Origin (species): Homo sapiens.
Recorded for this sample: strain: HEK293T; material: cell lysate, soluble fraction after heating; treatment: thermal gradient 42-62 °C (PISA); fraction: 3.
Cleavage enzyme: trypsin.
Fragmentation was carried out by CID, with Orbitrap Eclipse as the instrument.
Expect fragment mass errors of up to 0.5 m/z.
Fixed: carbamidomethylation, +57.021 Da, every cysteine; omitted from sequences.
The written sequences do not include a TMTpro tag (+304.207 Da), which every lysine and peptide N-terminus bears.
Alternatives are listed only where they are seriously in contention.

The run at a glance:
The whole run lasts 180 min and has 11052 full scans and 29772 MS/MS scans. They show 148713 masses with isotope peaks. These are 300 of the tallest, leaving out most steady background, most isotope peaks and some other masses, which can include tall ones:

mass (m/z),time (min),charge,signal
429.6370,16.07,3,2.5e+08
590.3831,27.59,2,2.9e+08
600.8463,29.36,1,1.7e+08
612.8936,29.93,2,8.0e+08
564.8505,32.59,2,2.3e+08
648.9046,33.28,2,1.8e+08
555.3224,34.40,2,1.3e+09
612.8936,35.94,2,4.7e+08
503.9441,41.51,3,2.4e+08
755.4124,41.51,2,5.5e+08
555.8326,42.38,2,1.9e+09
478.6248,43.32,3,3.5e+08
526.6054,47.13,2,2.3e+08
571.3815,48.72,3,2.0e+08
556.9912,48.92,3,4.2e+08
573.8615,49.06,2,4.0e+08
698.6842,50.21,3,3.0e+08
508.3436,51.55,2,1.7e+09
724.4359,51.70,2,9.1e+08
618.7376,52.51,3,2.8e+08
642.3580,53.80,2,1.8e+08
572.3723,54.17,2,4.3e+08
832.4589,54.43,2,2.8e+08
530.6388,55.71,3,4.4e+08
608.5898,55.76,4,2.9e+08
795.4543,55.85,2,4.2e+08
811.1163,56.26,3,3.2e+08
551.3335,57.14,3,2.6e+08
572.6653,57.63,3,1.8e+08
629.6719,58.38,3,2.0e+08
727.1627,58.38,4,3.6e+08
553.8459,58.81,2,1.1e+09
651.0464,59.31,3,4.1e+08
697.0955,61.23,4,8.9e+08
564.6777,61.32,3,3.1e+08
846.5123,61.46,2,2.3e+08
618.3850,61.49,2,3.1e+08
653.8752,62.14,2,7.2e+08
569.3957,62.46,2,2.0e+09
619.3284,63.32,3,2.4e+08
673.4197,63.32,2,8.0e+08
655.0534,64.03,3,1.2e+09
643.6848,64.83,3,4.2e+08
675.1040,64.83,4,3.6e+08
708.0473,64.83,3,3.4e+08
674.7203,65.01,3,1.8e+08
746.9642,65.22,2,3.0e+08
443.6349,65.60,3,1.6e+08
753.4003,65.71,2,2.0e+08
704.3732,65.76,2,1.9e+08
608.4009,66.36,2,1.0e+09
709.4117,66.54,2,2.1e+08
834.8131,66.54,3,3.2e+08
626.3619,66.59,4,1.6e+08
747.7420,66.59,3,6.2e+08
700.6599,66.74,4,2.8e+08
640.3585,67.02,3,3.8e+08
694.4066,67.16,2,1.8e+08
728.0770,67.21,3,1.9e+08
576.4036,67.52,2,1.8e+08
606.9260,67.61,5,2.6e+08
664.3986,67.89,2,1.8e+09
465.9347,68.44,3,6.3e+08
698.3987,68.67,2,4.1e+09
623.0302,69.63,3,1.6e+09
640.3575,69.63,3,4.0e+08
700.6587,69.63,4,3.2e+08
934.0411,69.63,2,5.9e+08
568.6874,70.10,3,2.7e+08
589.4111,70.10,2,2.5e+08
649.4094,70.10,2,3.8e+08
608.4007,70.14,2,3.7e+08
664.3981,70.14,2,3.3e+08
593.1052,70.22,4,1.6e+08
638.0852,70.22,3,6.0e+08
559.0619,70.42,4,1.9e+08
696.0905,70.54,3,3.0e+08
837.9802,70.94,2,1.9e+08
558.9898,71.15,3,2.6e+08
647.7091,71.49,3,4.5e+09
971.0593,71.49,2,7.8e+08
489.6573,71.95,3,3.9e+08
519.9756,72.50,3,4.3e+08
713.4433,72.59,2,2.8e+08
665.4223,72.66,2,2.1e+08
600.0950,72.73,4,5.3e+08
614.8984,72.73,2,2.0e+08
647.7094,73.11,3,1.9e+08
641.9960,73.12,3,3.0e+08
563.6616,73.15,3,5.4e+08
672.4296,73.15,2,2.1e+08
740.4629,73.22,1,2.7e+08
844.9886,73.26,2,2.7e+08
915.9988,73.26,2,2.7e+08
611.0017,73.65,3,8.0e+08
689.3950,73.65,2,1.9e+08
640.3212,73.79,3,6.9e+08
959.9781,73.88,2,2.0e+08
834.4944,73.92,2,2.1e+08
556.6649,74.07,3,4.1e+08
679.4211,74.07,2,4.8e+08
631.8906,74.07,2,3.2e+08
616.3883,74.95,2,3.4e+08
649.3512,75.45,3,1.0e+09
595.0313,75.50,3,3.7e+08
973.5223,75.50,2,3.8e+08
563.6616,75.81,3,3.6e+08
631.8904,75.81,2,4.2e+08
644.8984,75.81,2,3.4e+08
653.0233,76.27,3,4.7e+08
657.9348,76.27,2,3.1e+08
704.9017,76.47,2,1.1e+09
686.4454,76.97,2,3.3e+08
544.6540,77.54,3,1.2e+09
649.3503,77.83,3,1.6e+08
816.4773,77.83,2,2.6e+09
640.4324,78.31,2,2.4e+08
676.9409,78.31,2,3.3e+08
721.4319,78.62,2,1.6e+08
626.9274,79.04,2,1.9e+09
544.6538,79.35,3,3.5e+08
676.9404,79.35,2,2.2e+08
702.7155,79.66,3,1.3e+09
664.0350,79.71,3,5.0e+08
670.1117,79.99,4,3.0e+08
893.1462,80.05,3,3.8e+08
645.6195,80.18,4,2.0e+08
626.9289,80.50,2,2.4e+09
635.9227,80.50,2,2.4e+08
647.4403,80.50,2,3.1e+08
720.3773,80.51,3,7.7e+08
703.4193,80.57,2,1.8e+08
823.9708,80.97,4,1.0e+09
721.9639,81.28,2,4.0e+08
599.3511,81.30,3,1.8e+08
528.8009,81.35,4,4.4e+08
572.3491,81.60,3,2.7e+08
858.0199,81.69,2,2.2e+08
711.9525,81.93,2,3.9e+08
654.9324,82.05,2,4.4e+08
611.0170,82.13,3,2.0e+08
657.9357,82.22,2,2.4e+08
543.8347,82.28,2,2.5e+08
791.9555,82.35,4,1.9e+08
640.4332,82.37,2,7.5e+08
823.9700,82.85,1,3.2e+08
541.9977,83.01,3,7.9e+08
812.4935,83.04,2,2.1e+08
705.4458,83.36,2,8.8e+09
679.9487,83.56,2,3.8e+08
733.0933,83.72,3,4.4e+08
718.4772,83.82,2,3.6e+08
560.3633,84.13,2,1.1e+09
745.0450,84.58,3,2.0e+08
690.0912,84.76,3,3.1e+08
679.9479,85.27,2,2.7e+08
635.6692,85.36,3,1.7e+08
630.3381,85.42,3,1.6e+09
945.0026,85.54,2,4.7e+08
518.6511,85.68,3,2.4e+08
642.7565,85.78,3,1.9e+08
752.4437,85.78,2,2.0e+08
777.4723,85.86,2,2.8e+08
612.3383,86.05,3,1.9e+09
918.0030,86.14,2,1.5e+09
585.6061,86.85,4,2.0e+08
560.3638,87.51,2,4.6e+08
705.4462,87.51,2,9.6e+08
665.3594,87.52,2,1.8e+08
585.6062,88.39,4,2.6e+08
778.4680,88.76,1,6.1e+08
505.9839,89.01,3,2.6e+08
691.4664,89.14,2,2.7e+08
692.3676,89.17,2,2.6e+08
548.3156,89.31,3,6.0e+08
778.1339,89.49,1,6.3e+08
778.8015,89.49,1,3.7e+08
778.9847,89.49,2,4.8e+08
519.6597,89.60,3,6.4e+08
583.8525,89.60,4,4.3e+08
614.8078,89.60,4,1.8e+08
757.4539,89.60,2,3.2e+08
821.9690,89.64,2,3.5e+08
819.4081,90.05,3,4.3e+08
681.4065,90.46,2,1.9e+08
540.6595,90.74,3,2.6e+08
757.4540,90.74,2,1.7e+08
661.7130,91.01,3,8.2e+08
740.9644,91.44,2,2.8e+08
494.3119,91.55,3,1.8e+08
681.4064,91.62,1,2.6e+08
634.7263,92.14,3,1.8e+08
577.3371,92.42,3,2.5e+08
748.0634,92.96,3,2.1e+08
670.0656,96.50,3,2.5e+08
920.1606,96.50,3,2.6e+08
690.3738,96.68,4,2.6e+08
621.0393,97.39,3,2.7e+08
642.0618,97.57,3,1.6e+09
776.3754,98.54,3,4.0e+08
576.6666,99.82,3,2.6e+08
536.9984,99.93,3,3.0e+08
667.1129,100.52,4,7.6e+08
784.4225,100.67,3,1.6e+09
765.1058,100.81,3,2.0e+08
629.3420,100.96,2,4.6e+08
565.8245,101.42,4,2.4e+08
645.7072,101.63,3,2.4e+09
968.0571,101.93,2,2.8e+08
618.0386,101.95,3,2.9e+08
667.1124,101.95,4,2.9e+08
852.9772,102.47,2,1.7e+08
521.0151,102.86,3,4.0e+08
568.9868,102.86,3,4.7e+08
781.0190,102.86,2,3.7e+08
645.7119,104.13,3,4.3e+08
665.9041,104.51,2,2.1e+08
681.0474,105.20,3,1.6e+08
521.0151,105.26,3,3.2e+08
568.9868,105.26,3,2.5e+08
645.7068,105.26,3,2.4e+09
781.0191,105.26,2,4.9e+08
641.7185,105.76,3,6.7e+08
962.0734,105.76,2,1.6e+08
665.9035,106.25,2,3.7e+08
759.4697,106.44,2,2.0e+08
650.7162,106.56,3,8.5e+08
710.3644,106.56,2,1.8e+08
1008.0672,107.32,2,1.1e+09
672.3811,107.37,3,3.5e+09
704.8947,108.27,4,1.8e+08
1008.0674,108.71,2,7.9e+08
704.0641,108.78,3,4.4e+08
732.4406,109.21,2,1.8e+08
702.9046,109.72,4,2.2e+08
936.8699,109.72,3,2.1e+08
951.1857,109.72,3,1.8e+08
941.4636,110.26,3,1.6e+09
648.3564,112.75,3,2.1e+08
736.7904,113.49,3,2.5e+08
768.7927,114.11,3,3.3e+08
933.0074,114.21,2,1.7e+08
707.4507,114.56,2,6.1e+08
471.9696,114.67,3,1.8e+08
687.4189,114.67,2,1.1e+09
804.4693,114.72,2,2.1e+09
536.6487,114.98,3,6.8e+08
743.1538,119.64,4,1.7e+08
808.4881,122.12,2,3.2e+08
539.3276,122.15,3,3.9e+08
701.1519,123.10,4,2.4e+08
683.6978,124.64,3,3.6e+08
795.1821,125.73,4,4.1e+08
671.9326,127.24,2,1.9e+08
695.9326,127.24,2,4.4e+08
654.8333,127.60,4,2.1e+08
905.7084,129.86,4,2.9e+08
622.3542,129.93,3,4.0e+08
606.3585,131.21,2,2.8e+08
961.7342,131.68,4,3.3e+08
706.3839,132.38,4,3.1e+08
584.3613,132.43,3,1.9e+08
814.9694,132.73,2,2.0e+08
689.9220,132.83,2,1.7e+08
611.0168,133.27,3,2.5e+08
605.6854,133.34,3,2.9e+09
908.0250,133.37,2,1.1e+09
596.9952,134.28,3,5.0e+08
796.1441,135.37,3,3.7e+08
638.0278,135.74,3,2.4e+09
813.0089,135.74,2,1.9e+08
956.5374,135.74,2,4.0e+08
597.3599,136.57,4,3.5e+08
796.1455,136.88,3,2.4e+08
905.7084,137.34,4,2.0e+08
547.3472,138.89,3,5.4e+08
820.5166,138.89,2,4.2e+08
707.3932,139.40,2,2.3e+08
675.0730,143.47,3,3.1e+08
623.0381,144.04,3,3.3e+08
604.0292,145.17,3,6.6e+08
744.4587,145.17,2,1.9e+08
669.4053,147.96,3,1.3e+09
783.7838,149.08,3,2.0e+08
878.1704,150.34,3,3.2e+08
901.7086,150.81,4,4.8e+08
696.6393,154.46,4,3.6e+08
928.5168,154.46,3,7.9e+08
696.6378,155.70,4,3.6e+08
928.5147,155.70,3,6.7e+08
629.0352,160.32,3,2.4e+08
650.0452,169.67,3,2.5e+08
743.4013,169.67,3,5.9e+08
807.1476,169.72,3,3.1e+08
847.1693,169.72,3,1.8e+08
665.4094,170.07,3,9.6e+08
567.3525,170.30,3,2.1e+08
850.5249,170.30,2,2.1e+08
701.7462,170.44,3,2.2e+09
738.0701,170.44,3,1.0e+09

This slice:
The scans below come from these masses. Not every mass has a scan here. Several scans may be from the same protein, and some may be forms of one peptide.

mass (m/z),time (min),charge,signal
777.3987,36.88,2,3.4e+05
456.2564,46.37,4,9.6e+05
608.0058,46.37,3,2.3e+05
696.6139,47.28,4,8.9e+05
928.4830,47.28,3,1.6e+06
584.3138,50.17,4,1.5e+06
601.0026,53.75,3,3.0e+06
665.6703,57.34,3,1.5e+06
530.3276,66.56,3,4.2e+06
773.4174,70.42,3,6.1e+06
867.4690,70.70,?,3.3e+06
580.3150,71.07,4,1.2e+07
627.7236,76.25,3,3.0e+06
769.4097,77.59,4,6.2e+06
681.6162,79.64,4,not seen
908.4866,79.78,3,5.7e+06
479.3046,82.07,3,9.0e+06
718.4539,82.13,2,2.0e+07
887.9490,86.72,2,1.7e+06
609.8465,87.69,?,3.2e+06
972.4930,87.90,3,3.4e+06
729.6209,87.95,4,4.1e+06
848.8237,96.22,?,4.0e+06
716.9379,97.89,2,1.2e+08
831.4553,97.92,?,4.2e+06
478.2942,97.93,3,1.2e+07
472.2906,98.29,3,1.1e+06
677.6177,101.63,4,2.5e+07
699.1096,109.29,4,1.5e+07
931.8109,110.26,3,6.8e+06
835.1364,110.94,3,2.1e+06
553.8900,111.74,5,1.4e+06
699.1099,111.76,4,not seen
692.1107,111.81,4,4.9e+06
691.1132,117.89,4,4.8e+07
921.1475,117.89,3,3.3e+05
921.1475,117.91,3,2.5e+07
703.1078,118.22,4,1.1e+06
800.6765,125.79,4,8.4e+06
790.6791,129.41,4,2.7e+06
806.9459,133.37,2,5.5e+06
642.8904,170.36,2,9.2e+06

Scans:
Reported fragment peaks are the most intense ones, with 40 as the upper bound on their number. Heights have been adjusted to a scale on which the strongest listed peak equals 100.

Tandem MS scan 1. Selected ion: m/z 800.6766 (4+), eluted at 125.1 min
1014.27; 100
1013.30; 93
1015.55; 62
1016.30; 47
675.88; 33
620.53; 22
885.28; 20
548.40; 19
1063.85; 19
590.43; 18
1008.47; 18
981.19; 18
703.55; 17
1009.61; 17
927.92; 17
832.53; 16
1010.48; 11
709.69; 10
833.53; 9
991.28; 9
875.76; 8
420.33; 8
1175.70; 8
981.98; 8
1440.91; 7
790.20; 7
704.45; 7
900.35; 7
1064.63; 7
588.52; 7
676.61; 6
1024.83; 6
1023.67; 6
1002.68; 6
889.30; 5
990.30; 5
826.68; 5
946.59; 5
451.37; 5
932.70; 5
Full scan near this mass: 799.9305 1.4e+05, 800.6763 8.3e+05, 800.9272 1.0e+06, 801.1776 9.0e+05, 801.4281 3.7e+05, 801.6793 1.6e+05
Top hit: DGLLENQTPEFFQDVCKPK plus a sodium ion in place of a proton (+21.982 Da), site not determined - 90%
Source protein: Fatty acid synthase (FASN, P49327)
Peaks accounted for:
451.37  y1+
548.40  y2+
620.53  y5++
889.30  y9++
1013.30  y11++
675.88  y11+++
1063.85  y12++
709.69  y12+++
790.20  y14+++
927.92  y18+++
420.33  b1+
590.43  b3+
832.53  b5+
946.59  b6+
1175.70  b8+
588.52  b8++
981.19  b14++
703.55  b4+ or b10-H2O++
833.53  b5+ M+1

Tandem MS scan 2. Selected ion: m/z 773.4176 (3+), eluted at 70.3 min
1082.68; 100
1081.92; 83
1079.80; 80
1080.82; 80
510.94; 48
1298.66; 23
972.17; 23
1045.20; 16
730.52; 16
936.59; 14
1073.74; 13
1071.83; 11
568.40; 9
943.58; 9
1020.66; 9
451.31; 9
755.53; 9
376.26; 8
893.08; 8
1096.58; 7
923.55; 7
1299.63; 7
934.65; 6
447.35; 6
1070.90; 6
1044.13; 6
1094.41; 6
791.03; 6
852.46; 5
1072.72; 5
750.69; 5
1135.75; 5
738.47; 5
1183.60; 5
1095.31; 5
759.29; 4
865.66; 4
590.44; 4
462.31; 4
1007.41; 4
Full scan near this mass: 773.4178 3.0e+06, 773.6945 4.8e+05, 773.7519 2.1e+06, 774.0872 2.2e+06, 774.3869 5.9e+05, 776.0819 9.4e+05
Top hit: AASGFNAMEDAQTLRK - 99%
Source protein: Annexin A4 (ANXA4, P09525)
Peaks accounted for:
451.31  y1+
1020.66  y6+
510.94  y6++
1135.75  y7+
568.40  y7++
893.08  y13++
936.59  y14++
972.17  y15++
376.26  b1+
447.35  b2+
738.47  b5+
852.46  b6+
923.55  b7+
462.31  b7++
1183.60  b9+
1298.66  b10+
934.65  b15++
590.44  y2-NH3+
1299.63  b10+ M+1

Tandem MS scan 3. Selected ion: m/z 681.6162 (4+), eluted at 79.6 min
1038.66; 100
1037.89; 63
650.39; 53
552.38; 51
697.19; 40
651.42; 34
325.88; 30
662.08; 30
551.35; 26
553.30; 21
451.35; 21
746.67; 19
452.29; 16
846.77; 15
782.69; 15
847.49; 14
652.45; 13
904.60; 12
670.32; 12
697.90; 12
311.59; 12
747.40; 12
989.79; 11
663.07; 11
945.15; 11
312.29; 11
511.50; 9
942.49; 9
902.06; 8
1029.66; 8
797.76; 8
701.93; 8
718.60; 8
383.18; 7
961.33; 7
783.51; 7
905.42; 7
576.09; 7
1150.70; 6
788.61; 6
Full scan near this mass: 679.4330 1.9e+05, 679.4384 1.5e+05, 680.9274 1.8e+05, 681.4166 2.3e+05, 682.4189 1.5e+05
Top hit: M[Oxidation]VVPGLDGAQIPRDPSQQELPR - 90%
Source protein: Fatty acid synthase (FASN, P49327)
Peaks accounted for:
662.08  y11++
718.60  y12++
782.69  y13++
846.77  y15++
1037.89  y19++
551.35  b2+
650.39  b3+
325.88  b3++
747.40  b4+

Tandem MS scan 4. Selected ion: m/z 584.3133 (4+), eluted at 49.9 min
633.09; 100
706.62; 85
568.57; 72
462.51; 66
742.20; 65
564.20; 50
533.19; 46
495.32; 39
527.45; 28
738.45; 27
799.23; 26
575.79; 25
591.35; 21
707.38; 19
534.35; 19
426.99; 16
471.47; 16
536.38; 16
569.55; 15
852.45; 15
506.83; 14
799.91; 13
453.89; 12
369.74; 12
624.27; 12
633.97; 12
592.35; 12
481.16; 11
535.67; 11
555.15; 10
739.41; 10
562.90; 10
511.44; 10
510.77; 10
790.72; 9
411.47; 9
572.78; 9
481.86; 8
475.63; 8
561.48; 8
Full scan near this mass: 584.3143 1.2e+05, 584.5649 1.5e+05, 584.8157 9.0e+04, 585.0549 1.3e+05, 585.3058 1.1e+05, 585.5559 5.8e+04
Against scan 2, the neutral mass is about 15.99 Da heavier. Shared peaks include scan 2's b5+, b6+ and y7++.
Top hit: AASGFNAM[Oxidation]EDAQTLRK - 99%
Source protein: Annexin A4 (ANXA4, P09525)
Peaks accounted for:
411.47  y4++
475.63  y5++
568.57  y7++
633.09  y8++
706.62  y9++
471.47  y9+++
742.20  y10++
495.32  y10+++
533.19  y11+++
591.35  b4+
738.45  b5+
852.45  b6+
799.23  y11++ or b13-H2O++
739.41  b5+ M+1

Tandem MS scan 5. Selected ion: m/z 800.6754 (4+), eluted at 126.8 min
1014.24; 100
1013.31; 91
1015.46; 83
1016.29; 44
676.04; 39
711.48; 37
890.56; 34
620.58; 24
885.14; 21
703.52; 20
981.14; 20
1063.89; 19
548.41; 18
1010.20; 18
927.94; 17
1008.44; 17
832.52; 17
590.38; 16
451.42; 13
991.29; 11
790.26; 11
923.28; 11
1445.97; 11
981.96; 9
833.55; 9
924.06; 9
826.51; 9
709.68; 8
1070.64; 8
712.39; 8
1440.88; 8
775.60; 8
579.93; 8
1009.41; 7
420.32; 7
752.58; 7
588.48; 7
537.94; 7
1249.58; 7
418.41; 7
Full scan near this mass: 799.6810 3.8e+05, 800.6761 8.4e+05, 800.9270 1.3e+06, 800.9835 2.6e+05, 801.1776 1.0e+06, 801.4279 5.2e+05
The same precursor as scan 1, but 2 min later. A modification may sit on another residue here, which would move the fragments between the two sites. Shared peaks include scan 1's y2+, y5++, y11++, y11+++, y12++, y12+++, y14+++ and y18+++.
Top hit: DGLLENQTPEFFQDVCKPK + a sodium ion in place of a proton (+21.982 Da) (site open) - 90%
Source protein: Fatty acid synthase (FASN, P49327)
Peaks accounted for:
451.42  y1+
548.41  y2+
620.58  y5++
826.51  y8++
1013.31  y11++
676.04  y11+++
1063.89  y12++
709.68  y12+++
790.26  y14+++
1249.58  y15++
927.94  y18+++
420.32  b1+
590.38  b3+
703.52  b4+
832.52  b5+
537.94  b7++
588.48  b8++
981.14  b14++
833.55  b5+ M+1

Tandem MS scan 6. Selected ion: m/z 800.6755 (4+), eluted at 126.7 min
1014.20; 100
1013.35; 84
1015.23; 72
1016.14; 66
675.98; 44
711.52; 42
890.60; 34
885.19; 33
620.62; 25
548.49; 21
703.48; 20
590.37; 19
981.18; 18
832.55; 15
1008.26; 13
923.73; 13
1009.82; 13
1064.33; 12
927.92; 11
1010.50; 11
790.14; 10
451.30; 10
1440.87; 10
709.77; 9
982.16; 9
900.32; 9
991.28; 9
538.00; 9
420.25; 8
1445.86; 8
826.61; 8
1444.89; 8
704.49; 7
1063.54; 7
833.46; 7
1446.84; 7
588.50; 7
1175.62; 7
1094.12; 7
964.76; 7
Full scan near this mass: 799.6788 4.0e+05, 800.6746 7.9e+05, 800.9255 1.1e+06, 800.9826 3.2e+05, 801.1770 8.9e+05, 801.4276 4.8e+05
Top hit: none found

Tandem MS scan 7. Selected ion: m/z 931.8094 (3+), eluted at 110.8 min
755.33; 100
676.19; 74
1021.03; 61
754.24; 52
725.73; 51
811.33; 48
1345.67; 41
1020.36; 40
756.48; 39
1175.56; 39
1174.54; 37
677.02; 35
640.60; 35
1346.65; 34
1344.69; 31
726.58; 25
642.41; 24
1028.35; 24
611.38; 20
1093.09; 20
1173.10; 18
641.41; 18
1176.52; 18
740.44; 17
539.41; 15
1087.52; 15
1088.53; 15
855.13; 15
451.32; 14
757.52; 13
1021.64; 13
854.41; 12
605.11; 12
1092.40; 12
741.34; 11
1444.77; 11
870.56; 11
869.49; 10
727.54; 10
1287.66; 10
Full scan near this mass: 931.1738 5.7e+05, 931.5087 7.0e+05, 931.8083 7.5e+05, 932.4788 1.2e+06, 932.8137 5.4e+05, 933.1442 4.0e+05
Top hit: EAHLPPGAMAAVGLSW[Dioxidation]EECK - 90%
Source protein: Fatty acid synthase (FASN, P49327)
Peaks accounted for:
451.32  y1+
611.38  y2+
740.44  y3+
869.49  y4+
1087.52  y5+
1174.54  y6+
1287.66  y7+
1344.69  y8+
1020.36  y16++
642.41  b3+
755.33  b4+
539.41  b8++
605.11  b9++
640.60  b10++
676.19  b11++
725.73  b12++
754.24  b13++
854.41  b15++
1092.40  b18++
756.48  b4+ M+1

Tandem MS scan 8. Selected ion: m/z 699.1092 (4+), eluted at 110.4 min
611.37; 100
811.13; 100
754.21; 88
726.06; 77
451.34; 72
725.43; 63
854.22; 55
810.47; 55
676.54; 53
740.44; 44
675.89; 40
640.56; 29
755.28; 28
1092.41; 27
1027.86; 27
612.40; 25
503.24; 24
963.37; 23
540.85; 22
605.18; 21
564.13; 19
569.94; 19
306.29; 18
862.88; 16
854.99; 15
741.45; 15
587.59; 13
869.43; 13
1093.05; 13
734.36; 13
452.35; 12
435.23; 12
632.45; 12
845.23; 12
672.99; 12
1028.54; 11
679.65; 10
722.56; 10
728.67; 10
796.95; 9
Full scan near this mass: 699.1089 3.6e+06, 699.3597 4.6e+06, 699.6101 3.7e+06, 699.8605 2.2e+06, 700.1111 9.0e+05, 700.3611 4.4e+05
The same neutral mass as scan 7, in a different charge state and at about the same time. Shared peaks include that scan's b12++, b13++, b15++, b18++, y1+, y2+, y3+ and y4+.
Top hit: EAHLPPGAMAAVGLSW[Dioxidation]EECK - 90%
Source protein: Fatty acid synthase (FASN, P49327)
Peaks accounted for:
451.34  y1+
611.37  y2+
306.29  y2++
740.44  y3+
869.43  y4+
435.23  y4++
672.99  y8++
605.18  b9++
640.56  b10++
675.89  b11++
725.43  b12++
754.21  b13++
810.47  b14++
854.22  b15++
963.37  b16++
1027.86  b17++
1092.41  b18++
845.23  b15-H2O++
452.35  y1+ M+1
612.40  y2+ M+1
741.45  y3+ M+1

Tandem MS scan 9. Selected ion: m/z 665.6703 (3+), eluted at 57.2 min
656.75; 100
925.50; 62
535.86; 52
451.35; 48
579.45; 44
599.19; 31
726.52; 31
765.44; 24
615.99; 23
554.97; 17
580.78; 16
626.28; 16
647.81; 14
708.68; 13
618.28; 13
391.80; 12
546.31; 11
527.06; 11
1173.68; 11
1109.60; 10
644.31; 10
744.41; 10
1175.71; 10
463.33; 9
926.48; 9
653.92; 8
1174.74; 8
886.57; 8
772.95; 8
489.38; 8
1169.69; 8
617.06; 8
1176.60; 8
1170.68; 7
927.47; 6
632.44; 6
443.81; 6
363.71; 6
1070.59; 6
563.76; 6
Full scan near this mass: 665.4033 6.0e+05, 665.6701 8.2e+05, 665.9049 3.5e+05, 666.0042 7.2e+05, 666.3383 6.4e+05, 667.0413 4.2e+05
Top hit: ALEM[Oxidation]CPSCFQK - 99%
Source protein: Tetratricopeptide repeat protein 1 (TTC1, Q99614)
Peaks accounted for:
451.35  y1+
579.45  y2+
726.52  y3+
363.71  y3++
886.57  y4+
443.81  y4++
1070.59  y6+
535.86  y6++
615.99  y7++
489.38  b2+
618.28  b3+
765.44  b4+
925.50  b5+
463.33  b5++
1109.60  b7+
772.95  b10++
527.06  y6-H2O++
546.31  b7-H2O++
626.28  b8-H2O++
926.48  b5+ M+1

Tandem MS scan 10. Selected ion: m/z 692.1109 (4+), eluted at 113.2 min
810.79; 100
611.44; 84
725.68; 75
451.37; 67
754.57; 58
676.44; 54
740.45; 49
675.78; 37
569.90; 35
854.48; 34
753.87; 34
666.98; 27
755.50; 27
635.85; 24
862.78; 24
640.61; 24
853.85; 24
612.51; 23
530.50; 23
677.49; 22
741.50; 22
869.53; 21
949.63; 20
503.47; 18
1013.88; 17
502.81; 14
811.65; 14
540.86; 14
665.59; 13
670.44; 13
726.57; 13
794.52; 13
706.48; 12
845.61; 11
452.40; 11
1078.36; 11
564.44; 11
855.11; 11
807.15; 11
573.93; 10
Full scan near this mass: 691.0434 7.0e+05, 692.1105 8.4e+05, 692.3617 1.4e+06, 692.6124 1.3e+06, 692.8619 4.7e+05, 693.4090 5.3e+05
Compared with scan 7, the neutral mass is about 27.99 Da lighter. Shared peaks include that scan's b10++, b11++, b12++, b13++, y1+, y2+, y3+ and y4+. Moved by the same mass, divided by the ion's charge: that scan's b18++ to 1078.36.
Top hit: EAHLPPGAMAAVGLSW[Trp->Kynurenin]EECK - 90%
Source protein: Fatty acid synthase (FASN, P49327)
Peaks accounted for:
451.37  y1+
611.44  y2+
740.45  y3+
869.53  y4+
573.93  y6++
949.63  b6+
640.61  b10++
675.78  b11++
725.68  b12++
753.87  b13++
810.79  b14++
1013.88  b17++
1078.36  b18++
666.98  b11-H2O++
530.50  y5++ or b8-H2O++
452.40  y1+ M+1
612.51  y2+ M+1
741.50  y3+ M+1

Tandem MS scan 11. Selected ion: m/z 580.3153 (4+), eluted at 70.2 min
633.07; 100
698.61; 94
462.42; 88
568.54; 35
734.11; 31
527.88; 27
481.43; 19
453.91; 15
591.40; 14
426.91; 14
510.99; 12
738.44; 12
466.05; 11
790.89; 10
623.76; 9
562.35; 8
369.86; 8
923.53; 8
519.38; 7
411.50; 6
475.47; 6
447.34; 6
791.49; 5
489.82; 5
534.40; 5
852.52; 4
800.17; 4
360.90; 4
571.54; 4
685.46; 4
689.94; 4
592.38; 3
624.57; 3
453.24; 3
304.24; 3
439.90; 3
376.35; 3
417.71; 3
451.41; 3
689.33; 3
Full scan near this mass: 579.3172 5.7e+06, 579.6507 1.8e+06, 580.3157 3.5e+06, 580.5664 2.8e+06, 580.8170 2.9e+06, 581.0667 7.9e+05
The same neutral mass as scan 2, in a different charge state and at about the same time. Recurring here: that scan's b2+, b5+, b6+, b7+, b7++, y1+, y6++ and y7++.
Top hit: AASGFNAMEDAQTLRK - 99%
Source protein: Annexin A4 (ANXA4, P09525)
Peaks accounted for:
451.41  y1+
304.24  y2++
411.50  y4++
475.47  y5++
510.99  y6++
568.54  y7++
633.07  y8++
698.61  y9++
466.05  y9+++
734.11  y10++
376.35  b1+
447.34  b2+
534.40  b3+
591.40  b4+
738.44  b5+
852.52  b6+
426.91  b6++
923.53  b7+
462.42  b7++
685.46  b11++
527.88  b8++ or y11+++
790.89  y11++ or b13-H2O++

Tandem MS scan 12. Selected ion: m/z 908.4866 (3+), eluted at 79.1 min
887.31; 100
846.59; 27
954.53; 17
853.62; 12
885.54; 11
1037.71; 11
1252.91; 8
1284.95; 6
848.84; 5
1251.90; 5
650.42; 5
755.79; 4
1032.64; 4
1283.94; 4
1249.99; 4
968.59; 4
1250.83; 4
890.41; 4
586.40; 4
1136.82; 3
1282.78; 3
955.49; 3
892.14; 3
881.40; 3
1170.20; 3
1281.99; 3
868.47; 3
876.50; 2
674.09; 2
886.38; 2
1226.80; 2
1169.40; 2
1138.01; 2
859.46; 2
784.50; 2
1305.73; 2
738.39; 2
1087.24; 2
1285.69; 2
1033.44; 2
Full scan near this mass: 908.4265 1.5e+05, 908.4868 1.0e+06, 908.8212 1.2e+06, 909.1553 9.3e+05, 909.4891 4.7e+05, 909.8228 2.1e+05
The same neutral mass as scan 3, at another charge. Shared peaks include that scan's b3+, y15++ and y19++.
Top hit: M[Oxidation]VVPGLDGAQIPRDPSQQELPR - 90%
Source protein: Fatty acid synthase (FASN, P49327)
Peaks accounted for:
954.53  y8+
846.59  y15++
1037.71  y19++
1136.82  y21++
650.42  b3+
1032.64  b7+
885.54  b14++
1170.20  b19++
1226.80  b20++
955.49  y8+ M+1

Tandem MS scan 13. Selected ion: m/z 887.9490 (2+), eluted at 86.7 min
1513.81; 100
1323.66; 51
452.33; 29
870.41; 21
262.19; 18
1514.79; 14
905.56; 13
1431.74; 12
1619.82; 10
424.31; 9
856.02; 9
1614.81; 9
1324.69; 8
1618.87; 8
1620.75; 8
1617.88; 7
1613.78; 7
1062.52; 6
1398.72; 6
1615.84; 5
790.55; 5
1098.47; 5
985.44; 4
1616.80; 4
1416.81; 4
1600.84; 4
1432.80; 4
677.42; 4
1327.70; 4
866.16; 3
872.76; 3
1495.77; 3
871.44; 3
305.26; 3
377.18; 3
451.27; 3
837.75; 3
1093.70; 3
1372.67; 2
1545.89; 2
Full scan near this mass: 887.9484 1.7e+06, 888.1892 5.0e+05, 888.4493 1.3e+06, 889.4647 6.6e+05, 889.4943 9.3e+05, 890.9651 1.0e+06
Top hit: FPQLDSTSFAN[Deamidated]SR - 99%
Source protein: Fatty acid synthase (FASN, P49327)
Peaks accounted for:
262.19  y2+
377.18  y3+
870.41  y8+
985.44  y9+
1098.47  y10+
1323.66  y12+
452.33  b1+
677.42  b3+
790.55  b4+
905.56  b5+
1093.70  b7+
1327.70  b9+
1398.72  b10+
1513.81  b11+
1600.84  b12+
1495.77  b11-H2O+
424.31  a1+
871.44  y8+ M+1
1324.69  y12+ M+1
1514.79  b11+ M+1

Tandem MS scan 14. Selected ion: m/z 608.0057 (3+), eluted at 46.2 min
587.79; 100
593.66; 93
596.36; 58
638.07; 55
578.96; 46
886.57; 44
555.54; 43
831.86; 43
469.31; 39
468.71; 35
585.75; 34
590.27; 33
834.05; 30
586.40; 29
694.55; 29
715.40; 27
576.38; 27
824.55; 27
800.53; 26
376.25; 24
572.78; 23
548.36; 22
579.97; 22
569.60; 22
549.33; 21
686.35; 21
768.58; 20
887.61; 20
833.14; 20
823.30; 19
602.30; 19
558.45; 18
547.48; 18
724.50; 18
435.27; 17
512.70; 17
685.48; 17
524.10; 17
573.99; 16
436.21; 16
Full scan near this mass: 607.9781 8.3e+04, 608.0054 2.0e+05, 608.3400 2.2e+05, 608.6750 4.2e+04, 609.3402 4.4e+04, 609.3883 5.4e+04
Top hit: APLQGDHNHLFIR - 99%
Source protein: RNA polymerase-associated protein LEO1 (LEO1, Q8WVC0)
Peaks accounted for:
435.27  y3+
548.36  y4+
685.48  y5+
468.71  y7++
376.25  b1+
586.40  b3+
886.57  b6+
569.60  b8++
638.07  b9++
694.55  b10++
824.55  b12++
558.45  a3+
512.70  b7++ or b11+++
602.30  p-H2O+++
887.61  b6+ M+1

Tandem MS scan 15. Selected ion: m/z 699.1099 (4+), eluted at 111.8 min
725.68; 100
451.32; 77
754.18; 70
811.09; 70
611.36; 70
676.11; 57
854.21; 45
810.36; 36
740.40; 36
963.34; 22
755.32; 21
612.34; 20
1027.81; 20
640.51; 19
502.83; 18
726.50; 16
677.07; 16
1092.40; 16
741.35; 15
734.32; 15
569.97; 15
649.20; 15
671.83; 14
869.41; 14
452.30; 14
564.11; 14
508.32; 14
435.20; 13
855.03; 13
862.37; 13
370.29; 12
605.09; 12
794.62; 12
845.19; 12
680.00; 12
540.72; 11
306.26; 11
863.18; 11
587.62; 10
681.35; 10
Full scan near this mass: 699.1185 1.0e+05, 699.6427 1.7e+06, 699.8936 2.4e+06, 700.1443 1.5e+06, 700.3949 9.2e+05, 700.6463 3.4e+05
The same precursor as scan 8. Recurring here: that scan's b17++, b18++, y1+, y2+, y2++, y3+, y4+ and y4++.
Top hit: EAHLPPGAMAAVGLSW[Dioxidation]EECK - 90%
Source protein: Fatty acid synthase (FASN, P49327)
Peaks accounted for:
451.32  y1+
611.36  y2+
306.26  y2++
740.40  y3+
869.41  y4+
435.20  y4++
605.09  b9++
640.51  b10++
676.11  b11++
725.68  b12++
754.18  b13++
810.36  b14++
854.21  b15++
963.34  b16++
1027.81  b17++
1092.40  b18++
845.19  b15-H2O++
452.30  y1+ M+1
612.34  y2+ M+1
741.35  y3+ M+1

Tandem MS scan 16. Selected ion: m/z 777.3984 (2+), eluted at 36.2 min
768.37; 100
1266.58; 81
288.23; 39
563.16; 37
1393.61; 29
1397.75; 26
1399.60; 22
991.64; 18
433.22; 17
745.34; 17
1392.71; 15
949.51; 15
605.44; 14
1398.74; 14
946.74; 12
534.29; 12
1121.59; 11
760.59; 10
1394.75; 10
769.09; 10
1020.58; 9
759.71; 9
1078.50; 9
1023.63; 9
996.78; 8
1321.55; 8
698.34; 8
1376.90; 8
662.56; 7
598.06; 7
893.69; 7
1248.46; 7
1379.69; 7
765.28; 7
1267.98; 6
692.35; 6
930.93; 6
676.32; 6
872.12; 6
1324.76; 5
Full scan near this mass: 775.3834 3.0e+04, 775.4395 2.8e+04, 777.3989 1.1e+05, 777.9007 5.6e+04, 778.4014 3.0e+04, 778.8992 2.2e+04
Top hit: QTASALDCDLR - 99%
Source protein: Coiled-coil domain-containing protein 102A (CCDC102A, Q96A19)
Peaks accounted for:
288.23  y2+
563.16  y4+
949.51  y8+
1020.58  y9+
1121.59  y10+
433.22  b1+
534.29  b2+
605.44  b3+
692.35  b4+
991.64  b7+
1266.58  b9+
1379.69  b10+
745.34  b5-H2O+
1248.46  b9-H2O+
768.37  p-H2O++

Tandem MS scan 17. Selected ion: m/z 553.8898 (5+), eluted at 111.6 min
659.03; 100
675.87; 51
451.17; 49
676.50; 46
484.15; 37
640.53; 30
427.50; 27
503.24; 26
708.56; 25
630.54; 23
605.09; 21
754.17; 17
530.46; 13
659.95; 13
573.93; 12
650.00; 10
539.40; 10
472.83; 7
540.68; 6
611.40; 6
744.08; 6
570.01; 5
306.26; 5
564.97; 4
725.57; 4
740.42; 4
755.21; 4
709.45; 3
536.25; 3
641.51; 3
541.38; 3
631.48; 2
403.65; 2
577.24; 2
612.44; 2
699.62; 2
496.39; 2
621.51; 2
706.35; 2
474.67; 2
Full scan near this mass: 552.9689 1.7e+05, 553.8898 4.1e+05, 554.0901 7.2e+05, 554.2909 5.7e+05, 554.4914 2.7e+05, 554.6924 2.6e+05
Same neutral mass as scan 10, at another charge, but 2 min earlier. Recurring here: that scan's b10++, b11++, b12++, b13++, y1+, y2+, y3+ and y6++.
Top hit: EAHLPPGAMAAVGLSW[Trp->Kynurenin]EECK - 85%
Source protein: Fatty acid synthase (FASN, P49327)
Peaks accounted for:
451.17  y1+
611.40  y2+
306.26  y2++
740.42  y3+
573.93  y6++
630.54  y7++
659.03  y8++
708.56  y9++
744.08  y10++
539.40  b8++
605.09  b9++
640.53  b10++
675.87  b11++
725.57  b12++
754.17  b13++
530.46  y5++ or b8-H2O++
612.44  y2+ M+1

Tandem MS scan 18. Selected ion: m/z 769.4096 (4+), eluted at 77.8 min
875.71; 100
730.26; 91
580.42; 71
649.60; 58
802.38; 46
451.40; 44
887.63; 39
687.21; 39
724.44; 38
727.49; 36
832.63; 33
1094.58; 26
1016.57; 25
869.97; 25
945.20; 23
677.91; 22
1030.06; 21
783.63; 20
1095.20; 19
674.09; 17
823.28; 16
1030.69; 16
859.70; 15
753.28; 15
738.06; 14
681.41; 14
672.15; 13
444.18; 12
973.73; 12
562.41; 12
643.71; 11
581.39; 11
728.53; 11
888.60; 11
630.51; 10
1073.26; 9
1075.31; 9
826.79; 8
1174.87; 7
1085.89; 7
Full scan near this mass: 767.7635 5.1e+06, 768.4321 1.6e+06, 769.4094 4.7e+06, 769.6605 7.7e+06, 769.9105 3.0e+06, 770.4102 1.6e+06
Top hit: KHDIMIQENGNGLECFEK - 99%
Source protein: Amidophosphoribosyltransferase (PPAT, Q06203)
Peaks accounted for:
451.40  y1+
580.42  y2+
727.49  y3+
887.63  y4+
1016.57  y5+
674.09  b6++
738.06  b7++
802.38  b8++
859.70  b9++
945.20  b11++
630.51  b11+++
973.73  b12++
649.60  b12+++
1030.06  b13++
687.21  b13+++
1094.58  b14++
730.26  b14+++
1174.87  b15++
783.63  b15+++
832.63  b16+++
875.71  b17+++
562.41  y2-H2O+
581.39  y2+ M+1
728.53  y3+ M+1
888.60  y4+ M+1

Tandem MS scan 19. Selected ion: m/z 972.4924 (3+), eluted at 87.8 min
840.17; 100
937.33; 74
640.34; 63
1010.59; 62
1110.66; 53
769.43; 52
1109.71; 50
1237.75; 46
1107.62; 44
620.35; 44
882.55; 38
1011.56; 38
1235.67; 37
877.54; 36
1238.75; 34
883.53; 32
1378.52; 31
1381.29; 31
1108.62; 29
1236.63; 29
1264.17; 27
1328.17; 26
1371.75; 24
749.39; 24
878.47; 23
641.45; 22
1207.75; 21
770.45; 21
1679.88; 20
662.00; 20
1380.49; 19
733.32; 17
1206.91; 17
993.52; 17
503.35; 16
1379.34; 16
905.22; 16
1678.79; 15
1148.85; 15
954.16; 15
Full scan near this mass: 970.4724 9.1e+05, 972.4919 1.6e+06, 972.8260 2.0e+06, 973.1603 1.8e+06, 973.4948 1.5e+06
Top hit: SLDEQTEQSENLQVQLEHLQSR - 99%
Source protein: Coiled-coil domain-containing protein 102A (CCDC102A, Q96A19)
Peaks accounted for:
503.35  y4+
640.34  y5+
769.43  y6+
882.55  y7+
1010.59  y8+
1109.71  y9+
1237.75  y10+
733.32  y12++
905.22  y15++
1148.85  y19++
620.35  b3+
749.39  b4+
877.54  b5+
1107.62  b7+
1235.67  b8+
662.00  b9++
1678.79  b12+
840.17  b12++
993.52  y8-NH3+
641.45  y5+ M+1
770.45  y6+ M+1
878.47  b5+ M+1
1011.56  y8+ M+1
1108.62  b7+ M+1
1236.63  b8+ M+1
1238.75  y10+ M+1

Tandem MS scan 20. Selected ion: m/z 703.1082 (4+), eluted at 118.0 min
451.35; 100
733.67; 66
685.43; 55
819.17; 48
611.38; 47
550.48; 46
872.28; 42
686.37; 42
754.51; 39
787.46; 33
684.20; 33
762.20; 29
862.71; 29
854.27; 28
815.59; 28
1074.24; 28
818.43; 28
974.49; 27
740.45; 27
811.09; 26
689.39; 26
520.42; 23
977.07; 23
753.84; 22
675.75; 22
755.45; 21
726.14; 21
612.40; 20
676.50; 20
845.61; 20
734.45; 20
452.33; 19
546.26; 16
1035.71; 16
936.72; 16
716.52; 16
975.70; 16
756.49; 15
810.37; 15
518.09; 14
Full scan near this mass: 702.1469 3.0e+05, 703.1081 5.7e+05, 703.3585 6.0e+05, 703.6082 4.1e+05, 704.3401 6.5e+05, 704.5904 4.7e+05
Top hit: EAHLPPGAM[Oxidation]AAVGLSW[Dioxidation]EECK - 30% / EAHLPP[Oxidation]GAMAAVGLSW[Dioxidation]EECK - 10%
The site of the modification is ambiguous.
Source protein: Fatty acid synthase (FASN, P49327), if the peptide is right
Peaks accounted for (first sequence):
451.35  y1+
611.38  y2+
740.45  y3+
684.20  b11++
733.67  b12++
762.20  b13++
818.43  b14++
1035.71  b17++
452.33  y1+ M+1
612.40  y2+ M+1

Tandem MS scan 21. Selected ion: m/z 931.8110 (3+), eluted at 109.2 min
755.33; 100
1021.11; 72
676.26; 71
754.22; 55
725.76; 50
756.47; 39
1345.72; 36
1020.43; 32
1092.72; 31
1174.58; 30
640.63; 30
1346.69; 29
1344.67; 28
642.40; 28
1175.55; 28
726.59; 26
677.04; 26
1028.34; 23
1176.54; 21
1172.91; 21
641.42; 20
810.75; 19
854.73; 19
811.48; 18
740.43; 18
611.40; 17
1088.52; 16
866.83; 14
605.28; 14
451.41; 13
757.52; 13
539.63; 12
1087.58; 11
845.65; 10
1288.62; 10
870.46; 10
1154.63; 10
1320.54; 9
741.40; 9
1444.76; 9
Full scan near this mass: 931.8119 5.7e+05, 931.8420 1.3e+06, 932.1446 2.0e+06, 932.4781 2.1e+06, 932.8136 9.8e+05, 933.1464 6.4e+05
Same neutral mass as scan 15, in a different charge state, but 3 min earlier. The peaks in common include scan 15's b10++, b11++, b12++, b13++, b14++, y1+, y2+ and y3+.
Top hit: EAHLPPGAMAAVGLSW[Dioxidation]EECK - 85%
Source protein: Fatty acid synthase (FASN, P49327)
Peaks accounted for:
451.41  y1+
611.40  y2+
740.43  y3+
1087.58  y5+
1174.58  y6+
1344.67  y8+
1020.43  y16++
642.40  b3+
755.33  b4+
539.63  b8++
640.63  b10++
676.26  b11++
725.76  b12++
754.22  b13++
810.75  b14++
741.40  y3+ M+1
756.47  b4+ M+1
1175.55  y6+ M+1

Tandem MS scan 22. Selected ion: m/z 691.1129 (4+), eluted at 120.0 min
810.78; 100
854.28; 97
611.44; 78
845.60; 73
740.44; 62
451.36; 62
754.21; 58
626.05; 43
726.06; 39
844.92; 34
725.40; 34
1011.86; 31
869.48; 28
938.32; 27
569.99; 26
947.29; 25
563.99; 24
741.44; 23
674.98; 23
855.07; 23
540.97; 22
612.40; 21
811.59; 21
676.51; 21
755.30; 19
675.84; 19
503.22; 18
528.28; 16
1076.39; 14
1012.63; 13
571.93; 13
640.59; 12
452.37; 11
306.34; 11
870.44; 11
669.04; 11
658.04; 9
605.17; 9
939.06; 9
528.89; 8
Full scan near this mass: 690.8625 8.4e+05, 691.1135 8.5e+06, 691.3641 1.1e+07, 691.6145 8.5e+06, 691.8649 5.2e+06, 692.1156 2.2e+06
Against scan 17, the neutral mass is about 3.99 Da lighter. The peaks in common include that scan's b10++, b12++, b13++, y1+, y2+, y2++ and y3+. Moved by the same mass, divided by the ion's charge: that scan's y6++ to 571.93.
Top hit: EAHLPPGAMAAVGLSWEECK - 99%
Source protein: Fatty acid synthase (FASN, P49327)
Peaks accounted for:
451.36  y1+
611.44  y2+
306.34  y2++
740.44  y3+
869.48  y4+
528.28  y5++
571.93  y6++
640.59  b10++
725.40  b12++
754.21  b13++
810.78  b14++
854.28  b15++
947.29  b16++
1011.86  b17++
1076.39  b18++
452.37  y1+ M+1
612.40  y2+ M+1
741.44  y3+ M+1
870.44  y4+ M+1

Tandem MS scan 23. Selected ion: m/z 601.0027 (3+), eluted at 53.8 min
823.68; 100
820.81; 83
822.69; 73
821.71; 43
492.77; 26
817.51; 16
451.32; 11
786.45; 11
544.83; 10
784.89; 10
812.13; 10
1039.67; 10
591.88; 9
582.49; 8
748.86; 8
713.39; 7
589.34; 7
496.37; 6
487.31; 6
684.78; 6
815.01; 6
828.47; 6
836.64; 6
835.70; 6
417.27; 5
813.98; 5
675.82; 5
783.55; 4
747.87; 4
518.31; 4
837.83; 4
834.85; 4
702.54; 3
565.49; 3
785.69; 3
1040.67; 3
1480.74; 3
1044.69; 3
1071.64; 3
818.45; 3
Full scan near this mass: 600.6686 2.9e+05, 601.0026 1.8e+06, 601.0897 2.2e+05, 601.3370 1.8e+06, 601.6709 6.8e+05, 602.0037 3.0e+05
Top hit: NVALDRDMMK - 99%
Source protein: Nuclear cap-binding protein subunit 3 (NCBP3, Q53F19)
Peaks accounted for:
451.32  y1+
582.49  y2+
713.39  y3+
828.47  y4+
492.77  y5++
518.31  b2+
589.34  b3+
702.54  b4+
817.51  b5+
487.31  b6++
544.83  b7++
675.82  b9++
1071.64  b7-NH3+
818.45  b5+ M+1

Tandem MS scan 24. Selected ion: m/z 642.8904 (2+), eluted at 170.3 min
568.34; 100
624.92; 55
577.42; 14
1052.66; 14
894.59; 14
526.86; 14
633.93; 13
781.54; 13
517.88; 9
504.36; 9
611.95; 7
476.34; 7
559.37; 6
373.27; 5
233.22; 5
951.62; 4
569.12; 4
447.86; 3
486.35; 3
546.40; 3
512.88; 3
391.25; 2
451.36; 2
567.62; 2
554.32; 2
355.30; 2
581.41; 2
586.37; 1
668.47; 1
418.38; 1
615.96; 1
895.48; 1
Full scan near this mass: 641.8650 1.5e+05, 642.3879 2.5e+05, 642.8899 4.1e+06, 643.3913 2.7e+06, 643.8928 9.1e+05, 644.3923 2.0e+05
Top hit: LYSILGTTL - 99%
Source protein: WD repeat-containing protein 1 (WDR1, O75083)
Peaks accounted for:
233.22  y2+
391.25  y4+
504.36  y5+
418.38  b1+
581.41  b2+
668.47  b3+
781.54  b4+
894.59  b5+
951.62  b6+
1052.66  b7+
373.27  y4-H2O+
486.35  y5-H2O+
633.93  p-H2O++
895.48  b5+ M+1

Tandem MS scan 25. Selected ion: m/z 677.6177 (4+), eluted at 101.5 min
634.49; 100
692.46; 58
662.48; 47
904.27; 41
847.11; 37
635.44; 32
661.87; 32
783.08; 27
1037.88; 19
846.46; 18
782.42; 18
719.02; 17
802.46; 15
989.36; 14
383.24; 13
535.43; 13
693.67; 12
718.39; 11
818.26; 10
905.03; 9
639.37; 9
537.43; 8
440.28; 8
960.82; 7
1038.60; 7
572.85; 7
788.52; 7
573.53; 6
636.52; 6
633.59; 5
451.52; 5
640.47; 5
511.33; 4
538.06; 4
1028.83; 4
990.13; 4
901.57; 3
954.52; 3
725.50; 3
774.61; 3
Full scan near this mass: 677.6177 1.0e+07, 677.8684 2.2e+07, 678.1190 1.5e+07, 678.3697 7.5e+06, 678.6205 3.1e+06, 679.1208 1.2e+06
Compared with scan 3, this peptide measures about 15.99 Da lighter. The peaks in common include scan 3's y11++, y12++, y13++, y15++ and y19++. Moved by the same mass: scan 3's b3+ to 634.49.
Top hit: MVVPGLDGAQIPRDPSQQELPR - 99%
Source protein: Fatty acid synthase (FASN, P49327)
Peaks accounted for:
954.52  y8+
661.87  y11++
718.39  y12++
782.42  y13++
818.26  y14++
846.46  y15++
904.27  y16++
989.36  y18++
1037.88  y19++
692.46  y19+++
634.49  b3+
788.52  b5+
901.57  b6+
537.43  b8++
535.43  b2+ or y9++
635.44  b3+ M+1

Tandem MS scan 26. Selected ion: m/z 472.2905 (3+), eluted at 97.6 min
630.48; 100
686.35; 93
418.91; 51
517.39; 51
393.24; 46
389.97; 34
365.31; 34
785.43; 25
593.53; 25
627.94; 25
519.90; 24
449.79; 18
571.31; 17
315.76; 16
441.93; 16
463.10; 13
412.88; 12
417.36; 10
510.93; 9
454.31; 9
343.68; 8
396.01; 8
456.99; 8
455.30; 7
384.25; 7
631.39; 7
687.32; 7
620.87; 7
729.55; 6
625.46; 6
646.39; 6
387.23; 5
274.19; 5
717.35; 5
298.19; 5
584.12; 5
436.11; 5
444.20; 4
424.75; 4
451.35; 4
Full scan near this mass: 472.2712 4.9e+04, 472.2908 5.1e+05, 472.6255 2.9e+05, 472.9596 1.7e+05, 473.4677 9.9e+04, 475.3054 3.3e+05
Top hit: IVLVDD[Dehydrated]SIVR - 45% / IVLVDDS[Dehydrated]IVR - 30% / IVLVD[Dehydrated]DSIVR - 10%
The site of the modification is ambiguous.
Source protein: Amidophosphoribosyltransferase (PPAT, Q06203)
Peaks accounted for (first sequence):
274.19  y2+
387.23  y3+
571.31  y5+
686.35  y6+
343.68  y6++
785.43  y7+
393.24  y7++
449.79  y8++
517.39  b2+
630.48  b3+
315.76  b3++
729.55  b4+
365.31  b4++
620.87  b9++
384.25  y7-H2O++
631.39  b3+ M+1
687.32  y6+ M+1

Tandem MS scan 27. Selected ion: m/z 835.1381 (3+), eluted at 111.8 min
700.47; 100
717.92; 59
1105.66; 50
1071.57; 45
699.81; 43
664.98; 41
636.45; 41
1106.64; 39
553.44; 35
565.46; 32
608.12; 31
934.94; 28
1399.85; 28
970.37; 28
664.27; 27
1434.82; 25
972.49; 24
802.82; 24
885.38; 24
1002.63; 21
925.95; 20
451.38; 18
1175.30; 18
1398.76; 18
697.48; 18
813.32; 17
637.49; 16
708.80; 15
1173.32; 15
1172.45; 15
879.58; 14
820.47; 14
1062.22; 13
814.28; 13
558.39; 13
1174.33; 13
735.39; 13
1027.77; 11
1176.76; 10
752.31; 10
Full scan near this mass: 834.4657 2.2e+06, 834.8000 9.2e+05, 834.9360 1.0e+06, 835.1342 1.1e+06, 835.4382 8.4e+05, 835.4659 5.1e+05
Top hit: RFMQTFVLAPEGSVANK - 99%
Source protein: Ras GTPase-activating protein-binding protein 1 (G3BP1, Q13283)
Peaks accounted for:
451.38  y1+
565.46  y2+
636.45  y3+
735.39  y4+
879.58  y6+
1105.66  y8+
553.44  y8++
1176.76  y9+
558.39  b6++
608.12  b7++
664.27  b8++
1398.76  b9+
699.81  b9++
813.32  b11++
885.38  b13++
934.94  b14++
970.37  b15++
637.49  y3+ M+1
1106.64  y8+ M+1

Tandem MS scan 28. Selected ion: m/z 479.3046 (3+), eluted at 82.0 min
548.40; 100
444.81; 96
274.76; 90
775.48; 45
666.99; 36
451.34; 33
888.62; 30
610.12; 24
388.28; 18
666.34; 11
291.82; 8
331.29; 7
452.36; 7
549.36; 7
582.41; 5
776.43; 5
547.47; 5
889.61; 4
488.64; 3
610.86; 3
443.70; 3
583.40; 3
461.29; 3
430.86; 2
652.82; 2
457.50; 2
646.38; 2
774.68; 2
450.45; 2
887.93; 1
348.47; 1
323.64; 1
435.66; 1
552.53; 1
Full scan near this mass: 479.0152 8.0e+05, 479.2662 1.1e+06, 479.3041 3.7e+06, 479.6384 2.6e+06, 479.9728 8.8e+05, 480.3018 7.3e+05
Top hit: IEVEIPK - 99%
Source protein: RNA polymerase-associated protein LEO1 (LEO1, Q8WVC0)
Peaks accounted for:
451.34  y1+
548.40  y2+
274.76  y2++
331.29  y3++
547.47  b2+
646.38  b3+
775.48  b4+
388.28  b4++
888.62  b5+
444.81  b5++
452.36  y1+ M+1
549.36  y2+ M+1
776.43  b4+ M+1

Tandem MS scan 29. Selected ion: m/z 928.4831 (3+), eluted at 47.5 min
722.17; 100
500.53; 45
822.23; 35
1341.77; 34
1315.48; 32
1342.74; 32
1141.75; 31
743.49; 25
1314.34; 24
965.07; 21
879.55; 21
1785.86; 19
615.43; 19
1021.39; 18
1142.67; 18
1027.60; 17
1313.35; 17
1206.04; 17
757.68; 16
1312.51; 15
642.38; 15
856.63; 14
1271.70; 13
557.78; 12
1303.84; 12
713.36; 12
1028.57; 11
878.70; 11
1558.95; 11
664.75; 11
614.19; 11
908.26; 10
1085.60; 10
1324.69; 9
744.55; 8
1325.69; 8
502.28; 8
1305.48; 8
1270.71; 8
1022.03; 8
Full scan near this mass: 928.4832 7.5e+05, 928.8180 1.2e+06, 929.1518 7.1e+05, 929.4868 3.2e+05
Top hit: RPTPQDNLTDAENGNIQLQAQR - 99%
Source protein: E3 ubiquitin-protein ligase NEDD4 (NEDD4, P46934)
Peaks accounted for:
502.28  y4+
615.43  y5+
743.49  y6+
1027.60  y9+
1270.71  y11+
1341.77  y12+
500.53  b6++
614.19  b8++
664.75  b9++
722.17  b10++
757.68  b11++
822.23  b12++
1021.39  b16++
1206.04  b19++
1305.48  b21++
1324.69  y12-NH3+
642.38  b3-NH3+
856.63  y7+ or a5+
1141.75  y10+ or b18++
744.55  y6+ M+1
1028.57  y9+ M+1
1325.69  y12-NH3+ M+1
1342.74  y12+ M+1

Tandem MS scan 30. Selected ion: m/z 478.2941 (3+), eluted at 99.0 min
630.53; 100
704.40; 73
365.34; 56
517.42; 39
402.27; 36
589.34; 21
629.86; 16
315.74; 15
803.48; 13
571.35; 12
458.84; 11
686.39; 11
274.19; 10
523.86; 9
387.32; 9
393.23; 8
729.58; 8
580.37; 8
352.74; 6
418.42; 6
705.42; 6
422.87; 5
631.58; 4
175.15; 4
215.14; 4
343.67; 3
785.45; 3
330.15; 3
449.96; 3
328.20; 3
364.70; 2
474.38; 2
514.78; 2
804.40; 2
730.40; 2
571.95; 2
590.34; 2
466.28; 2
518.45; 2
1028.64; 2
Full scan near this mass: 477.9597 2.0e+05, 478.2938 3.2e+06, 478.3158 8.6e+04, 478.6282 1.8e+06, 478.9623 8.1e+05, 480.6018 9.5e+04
Top hit: IVLVDDSIVR - 99%
Source protein: Amidophosphoribosyltransferase (PPAT, Q06203)
Peaks accounted for:
175.15  y1+
274.19  y2+
387.32  y3+
474.38  y4+
589.34  y5+
704.40  y6+
352.74  y6++
803.48  y7+
402.27  y7++
458.84  y8++
418.42  b1+
517.42  b2+
630.53  b3+
315.74  b3++
729.58  b4+
365.34  b4++
422.87  b5++
523.86  b7++
580.37  b8++
629.86  b9++
686.39  y6-H2O+
785.45  y7-H2O+
393.23  y7-H2O++
449.96  y8-H2O++
514.78  b7-H2O++
571.35  b8-H2O++ or y5-H2O+
518.45  b2+ M+1
590.34  y5+ M+1
631.58  b3+ M+1
705.42  y6+ M+1
730.40  b4+ M+1
804.40  y7+ M+1

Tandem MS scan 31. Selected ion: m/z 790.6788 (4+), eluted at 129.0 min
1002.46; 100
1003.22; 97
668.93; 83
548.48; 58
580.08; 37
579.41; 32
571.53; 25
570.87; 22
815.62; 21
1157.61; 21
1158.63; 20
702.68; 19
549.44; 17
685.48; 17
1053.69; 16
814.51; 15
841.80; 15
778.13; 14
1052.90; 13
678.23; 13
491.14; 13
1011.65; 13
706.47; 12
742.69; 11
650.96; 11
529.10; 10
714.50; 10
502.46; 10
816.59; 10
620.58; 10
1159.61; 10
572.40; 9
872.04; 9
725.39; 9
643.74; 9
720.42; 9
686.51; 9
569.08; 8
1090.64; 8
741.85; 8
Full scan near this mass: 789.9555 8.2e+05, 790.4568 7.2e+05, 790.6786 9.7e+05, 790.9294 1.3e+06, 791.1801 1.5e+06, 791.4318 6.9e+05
Top hit: D[Dehydrated]GLLENQTPEFFQDVCKPK - 85%
Source protein: Fatty acid synthase (FASN, P49327)
Peaks accounted for:
548.48  y2+
491.14  y3++
620.58  y5++
678.23  y6++
741.85  y7++
815.62  y8++
1002.46  y11++
1052.90  y12++
685.48  b4+
814.51  b5+
1157.61  b8+
579.41  b8++
1090.64  b16++
549.44  y2+ M+1
686.51  b4+ M+1

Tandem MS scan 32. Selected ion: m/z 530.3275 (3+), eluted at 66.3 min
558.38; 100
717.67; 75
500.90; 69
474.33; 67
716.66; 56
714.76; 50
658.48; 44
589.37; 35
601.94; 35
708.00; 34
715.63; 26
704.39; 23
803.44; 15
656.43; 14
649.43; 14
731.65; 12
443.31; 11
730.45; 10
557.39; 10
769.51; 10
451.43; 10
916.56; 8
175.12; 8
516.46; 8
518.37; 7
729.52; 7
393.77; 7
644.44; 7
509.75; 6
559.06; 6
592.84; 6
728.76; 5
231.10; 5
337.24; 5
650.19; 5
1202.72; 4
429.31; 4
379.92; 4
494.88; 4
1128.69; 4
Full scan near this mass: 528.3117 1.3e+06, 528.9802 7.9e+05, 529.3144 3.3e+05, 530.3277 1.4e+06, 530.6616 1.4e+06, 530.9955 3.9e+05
Against scan 30, this peptide measures about 156.10 Da heavier. The peaks in common include scan 30's y1+, y4+, y5+, y6+ and y7+. Shifted by that mass, divided by the ion's charge: that scan's b4++ to 443.31 (b5++ here), b5++ to 500.90 (b6++ here), b7++ to 601.94 (b8++ here), b8++ to 658.48 (b9++ here), b9++ to 708.00 (b10++ here).
Top hit: RIVLVDDSIVR - 99%
Source protein: Amidophosphoribosyltransferase (PPAT, Q06203)
Peaks accounted for:
175.12  y1+
474.33  y4+
589.37  y5+
704.39  y6+
803.44  y7+
916.56  y8+
1128.69  y10+
231.10  b1++
337.24  b3++
443.31  b5++
500.90  b6++
558.38  b7++
1202.72  b8+
601.94  b8++
658.48  b9++
708.00  b10++
557.39  b2-NH3+
656.43  b3-NH3+
769.51  b4-NH3+
592.84  b8-H2O++
649.43  b9-H2O++

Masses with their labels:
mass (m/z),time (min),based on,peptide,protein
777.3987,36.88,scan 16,QTASALDCDLR,CCDC102A
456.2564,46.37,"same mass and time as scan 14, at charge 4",APLQGDHNHLFIR,LEO1
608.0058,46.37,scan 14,APLQGDHNHLFIR,LEO1
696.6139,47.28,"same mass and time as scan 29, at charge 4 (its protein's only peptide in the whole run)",RPTPQDNLTDAENGNIQLQAQR,NEDD4 (rests on one peptide)
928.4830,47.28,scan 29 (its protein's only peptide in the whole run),RPTPQDNLTDAENGNIQLQAQR,NEDD4 (rests on one peptide)
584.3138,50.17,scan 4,AASGFNAM[Oxidation]EDAQTLRK,ANXA4
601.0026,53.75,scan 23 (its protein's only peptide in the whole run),NVALDRDMMK,NCBP3 (rests on one peptide)
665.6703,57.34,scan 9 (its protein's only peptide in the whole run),ALEM[Oxidation]CPSCFQK,TTC1 (rests on one peptide)
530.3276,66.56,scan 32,RIVLVDDSIVR,PPAT
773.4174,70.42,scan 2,AASGFNAMEDAQTLRK,ANXA4
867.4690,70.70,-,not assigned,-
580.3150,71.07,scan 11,AASGFNAMEDAQTLRK,ANXA4
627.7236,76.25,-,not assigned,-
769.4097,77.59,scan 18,KHDIMIQENGNGLECFEK,PPAT
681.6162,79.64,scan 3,M[Oxidation]VVPGLDGAQIPRDPSQQELPR,FASN
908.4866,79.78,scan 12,M[Oxidation]VVPGLDGAQIPRDPSQQELPR,FASN
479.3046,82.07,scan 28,IEVEIPK,LEO1
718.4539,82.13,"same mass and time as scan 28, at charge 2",IEVEIPK,LEO1
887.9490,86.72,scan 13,FPQLDSTSFAN[Deamidated]SR,FASN
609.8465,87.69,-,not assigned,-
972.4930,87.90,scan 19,SLDEQTEQSENLQVQLEHLQSR,CCDC102A
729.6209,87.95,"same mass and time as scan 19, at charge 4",SLDEQTEQSENLQVQLEHLQSR,CCDC102A
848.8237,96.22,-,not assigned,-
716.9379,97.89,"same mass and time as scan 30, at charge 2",IVLVDDSIVR,PPAT
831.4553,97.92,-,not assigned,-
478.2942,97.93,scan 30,IVLVDDSIVR,PPAT
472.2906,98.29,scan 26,IVLVDD[Dehydrated]SIVR (site uncertain),PPAT
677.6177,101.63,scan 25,MVVPGLDGAQIPRDPSQQELPR,FASN
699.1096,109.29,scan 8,EAHLPPGAMAAVGLSW[Dioxidation]EECK,FASN
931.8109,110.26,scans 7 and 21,EAHLPPGAMAAVGLSW[Dioxidation]EECK,FASN
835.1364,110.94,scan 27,RFMQTFVLAPEGSVANK,G3BP1
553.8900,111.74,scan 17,EAHLPPGAMAAVGLSW[Trp->Kynurenin]EECK,FASN
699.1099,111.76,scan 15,EAHLPPGAMAAVGLSW[Dioxidation]EECK,FASN
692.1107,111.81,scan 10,EAHLPPGAMAAVGLSW[Trp->Kynurenin]EECK,FASN
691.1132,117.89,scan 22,EAHLPPGAMAAVGLSWEECK,FASN
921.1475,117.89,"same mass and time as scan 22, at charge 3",EAHLPPGAMAAVGLSWEECK,FASN
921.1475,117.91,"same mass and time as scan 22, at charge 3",EAHLPPGAMAAVGLSWEECK,FASN
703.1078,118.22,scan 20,EAHLPPGAM[Oxidation]AAVGLSW[Dioxidation]EECK (only a guess),"FASN, if the peptide is right"
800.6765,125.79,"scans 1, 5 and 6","DGLLENQTPEFFQDVCKPK, carrying a sodium ion in place of a proton (+21.982 Da) at an undetermined site",FASN
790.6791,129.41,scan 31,D[Dehydrated]GLLENQTPEFFQDVCKPK,FASN
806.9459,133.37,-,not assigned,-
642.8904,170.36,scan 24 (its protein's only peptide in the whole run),LYSILGTTL,WDR1 (rests on one peptide)

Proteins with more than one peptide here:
- Scans 1, 3, 5, 7, 8, 10, 12, 13, 15, 17, 21, 22, 25 and 31: 4 peptides of Fatty acid synthase (FASN, P49327). These scans cover residues 612-631, 1159-1180, 1712-1724 and 1977-1995 of its 2511 residues. Scan 20 may belong here too.
- Scans 14 and 28: 2 peptides of RNA polymerase-associated protein LEO1 (LEO1, Q8WVC0). These scans cover residues 358-364 and 462-474 of its 666 residues.
- Scans 16 and 19: 2 peptides of Coiled-coil domain-containing protein 102A (CCDC102A, Q96A19). These scans cover residues 395-405 and 487-508 of its 550 residues.
- Scans 18, 26, 30 and 32: 3 peptides of Amidophosphoribosyltransferase (PPAT, Q06203). These scans cover residues 384-394 and 482-499 of its 517 residues.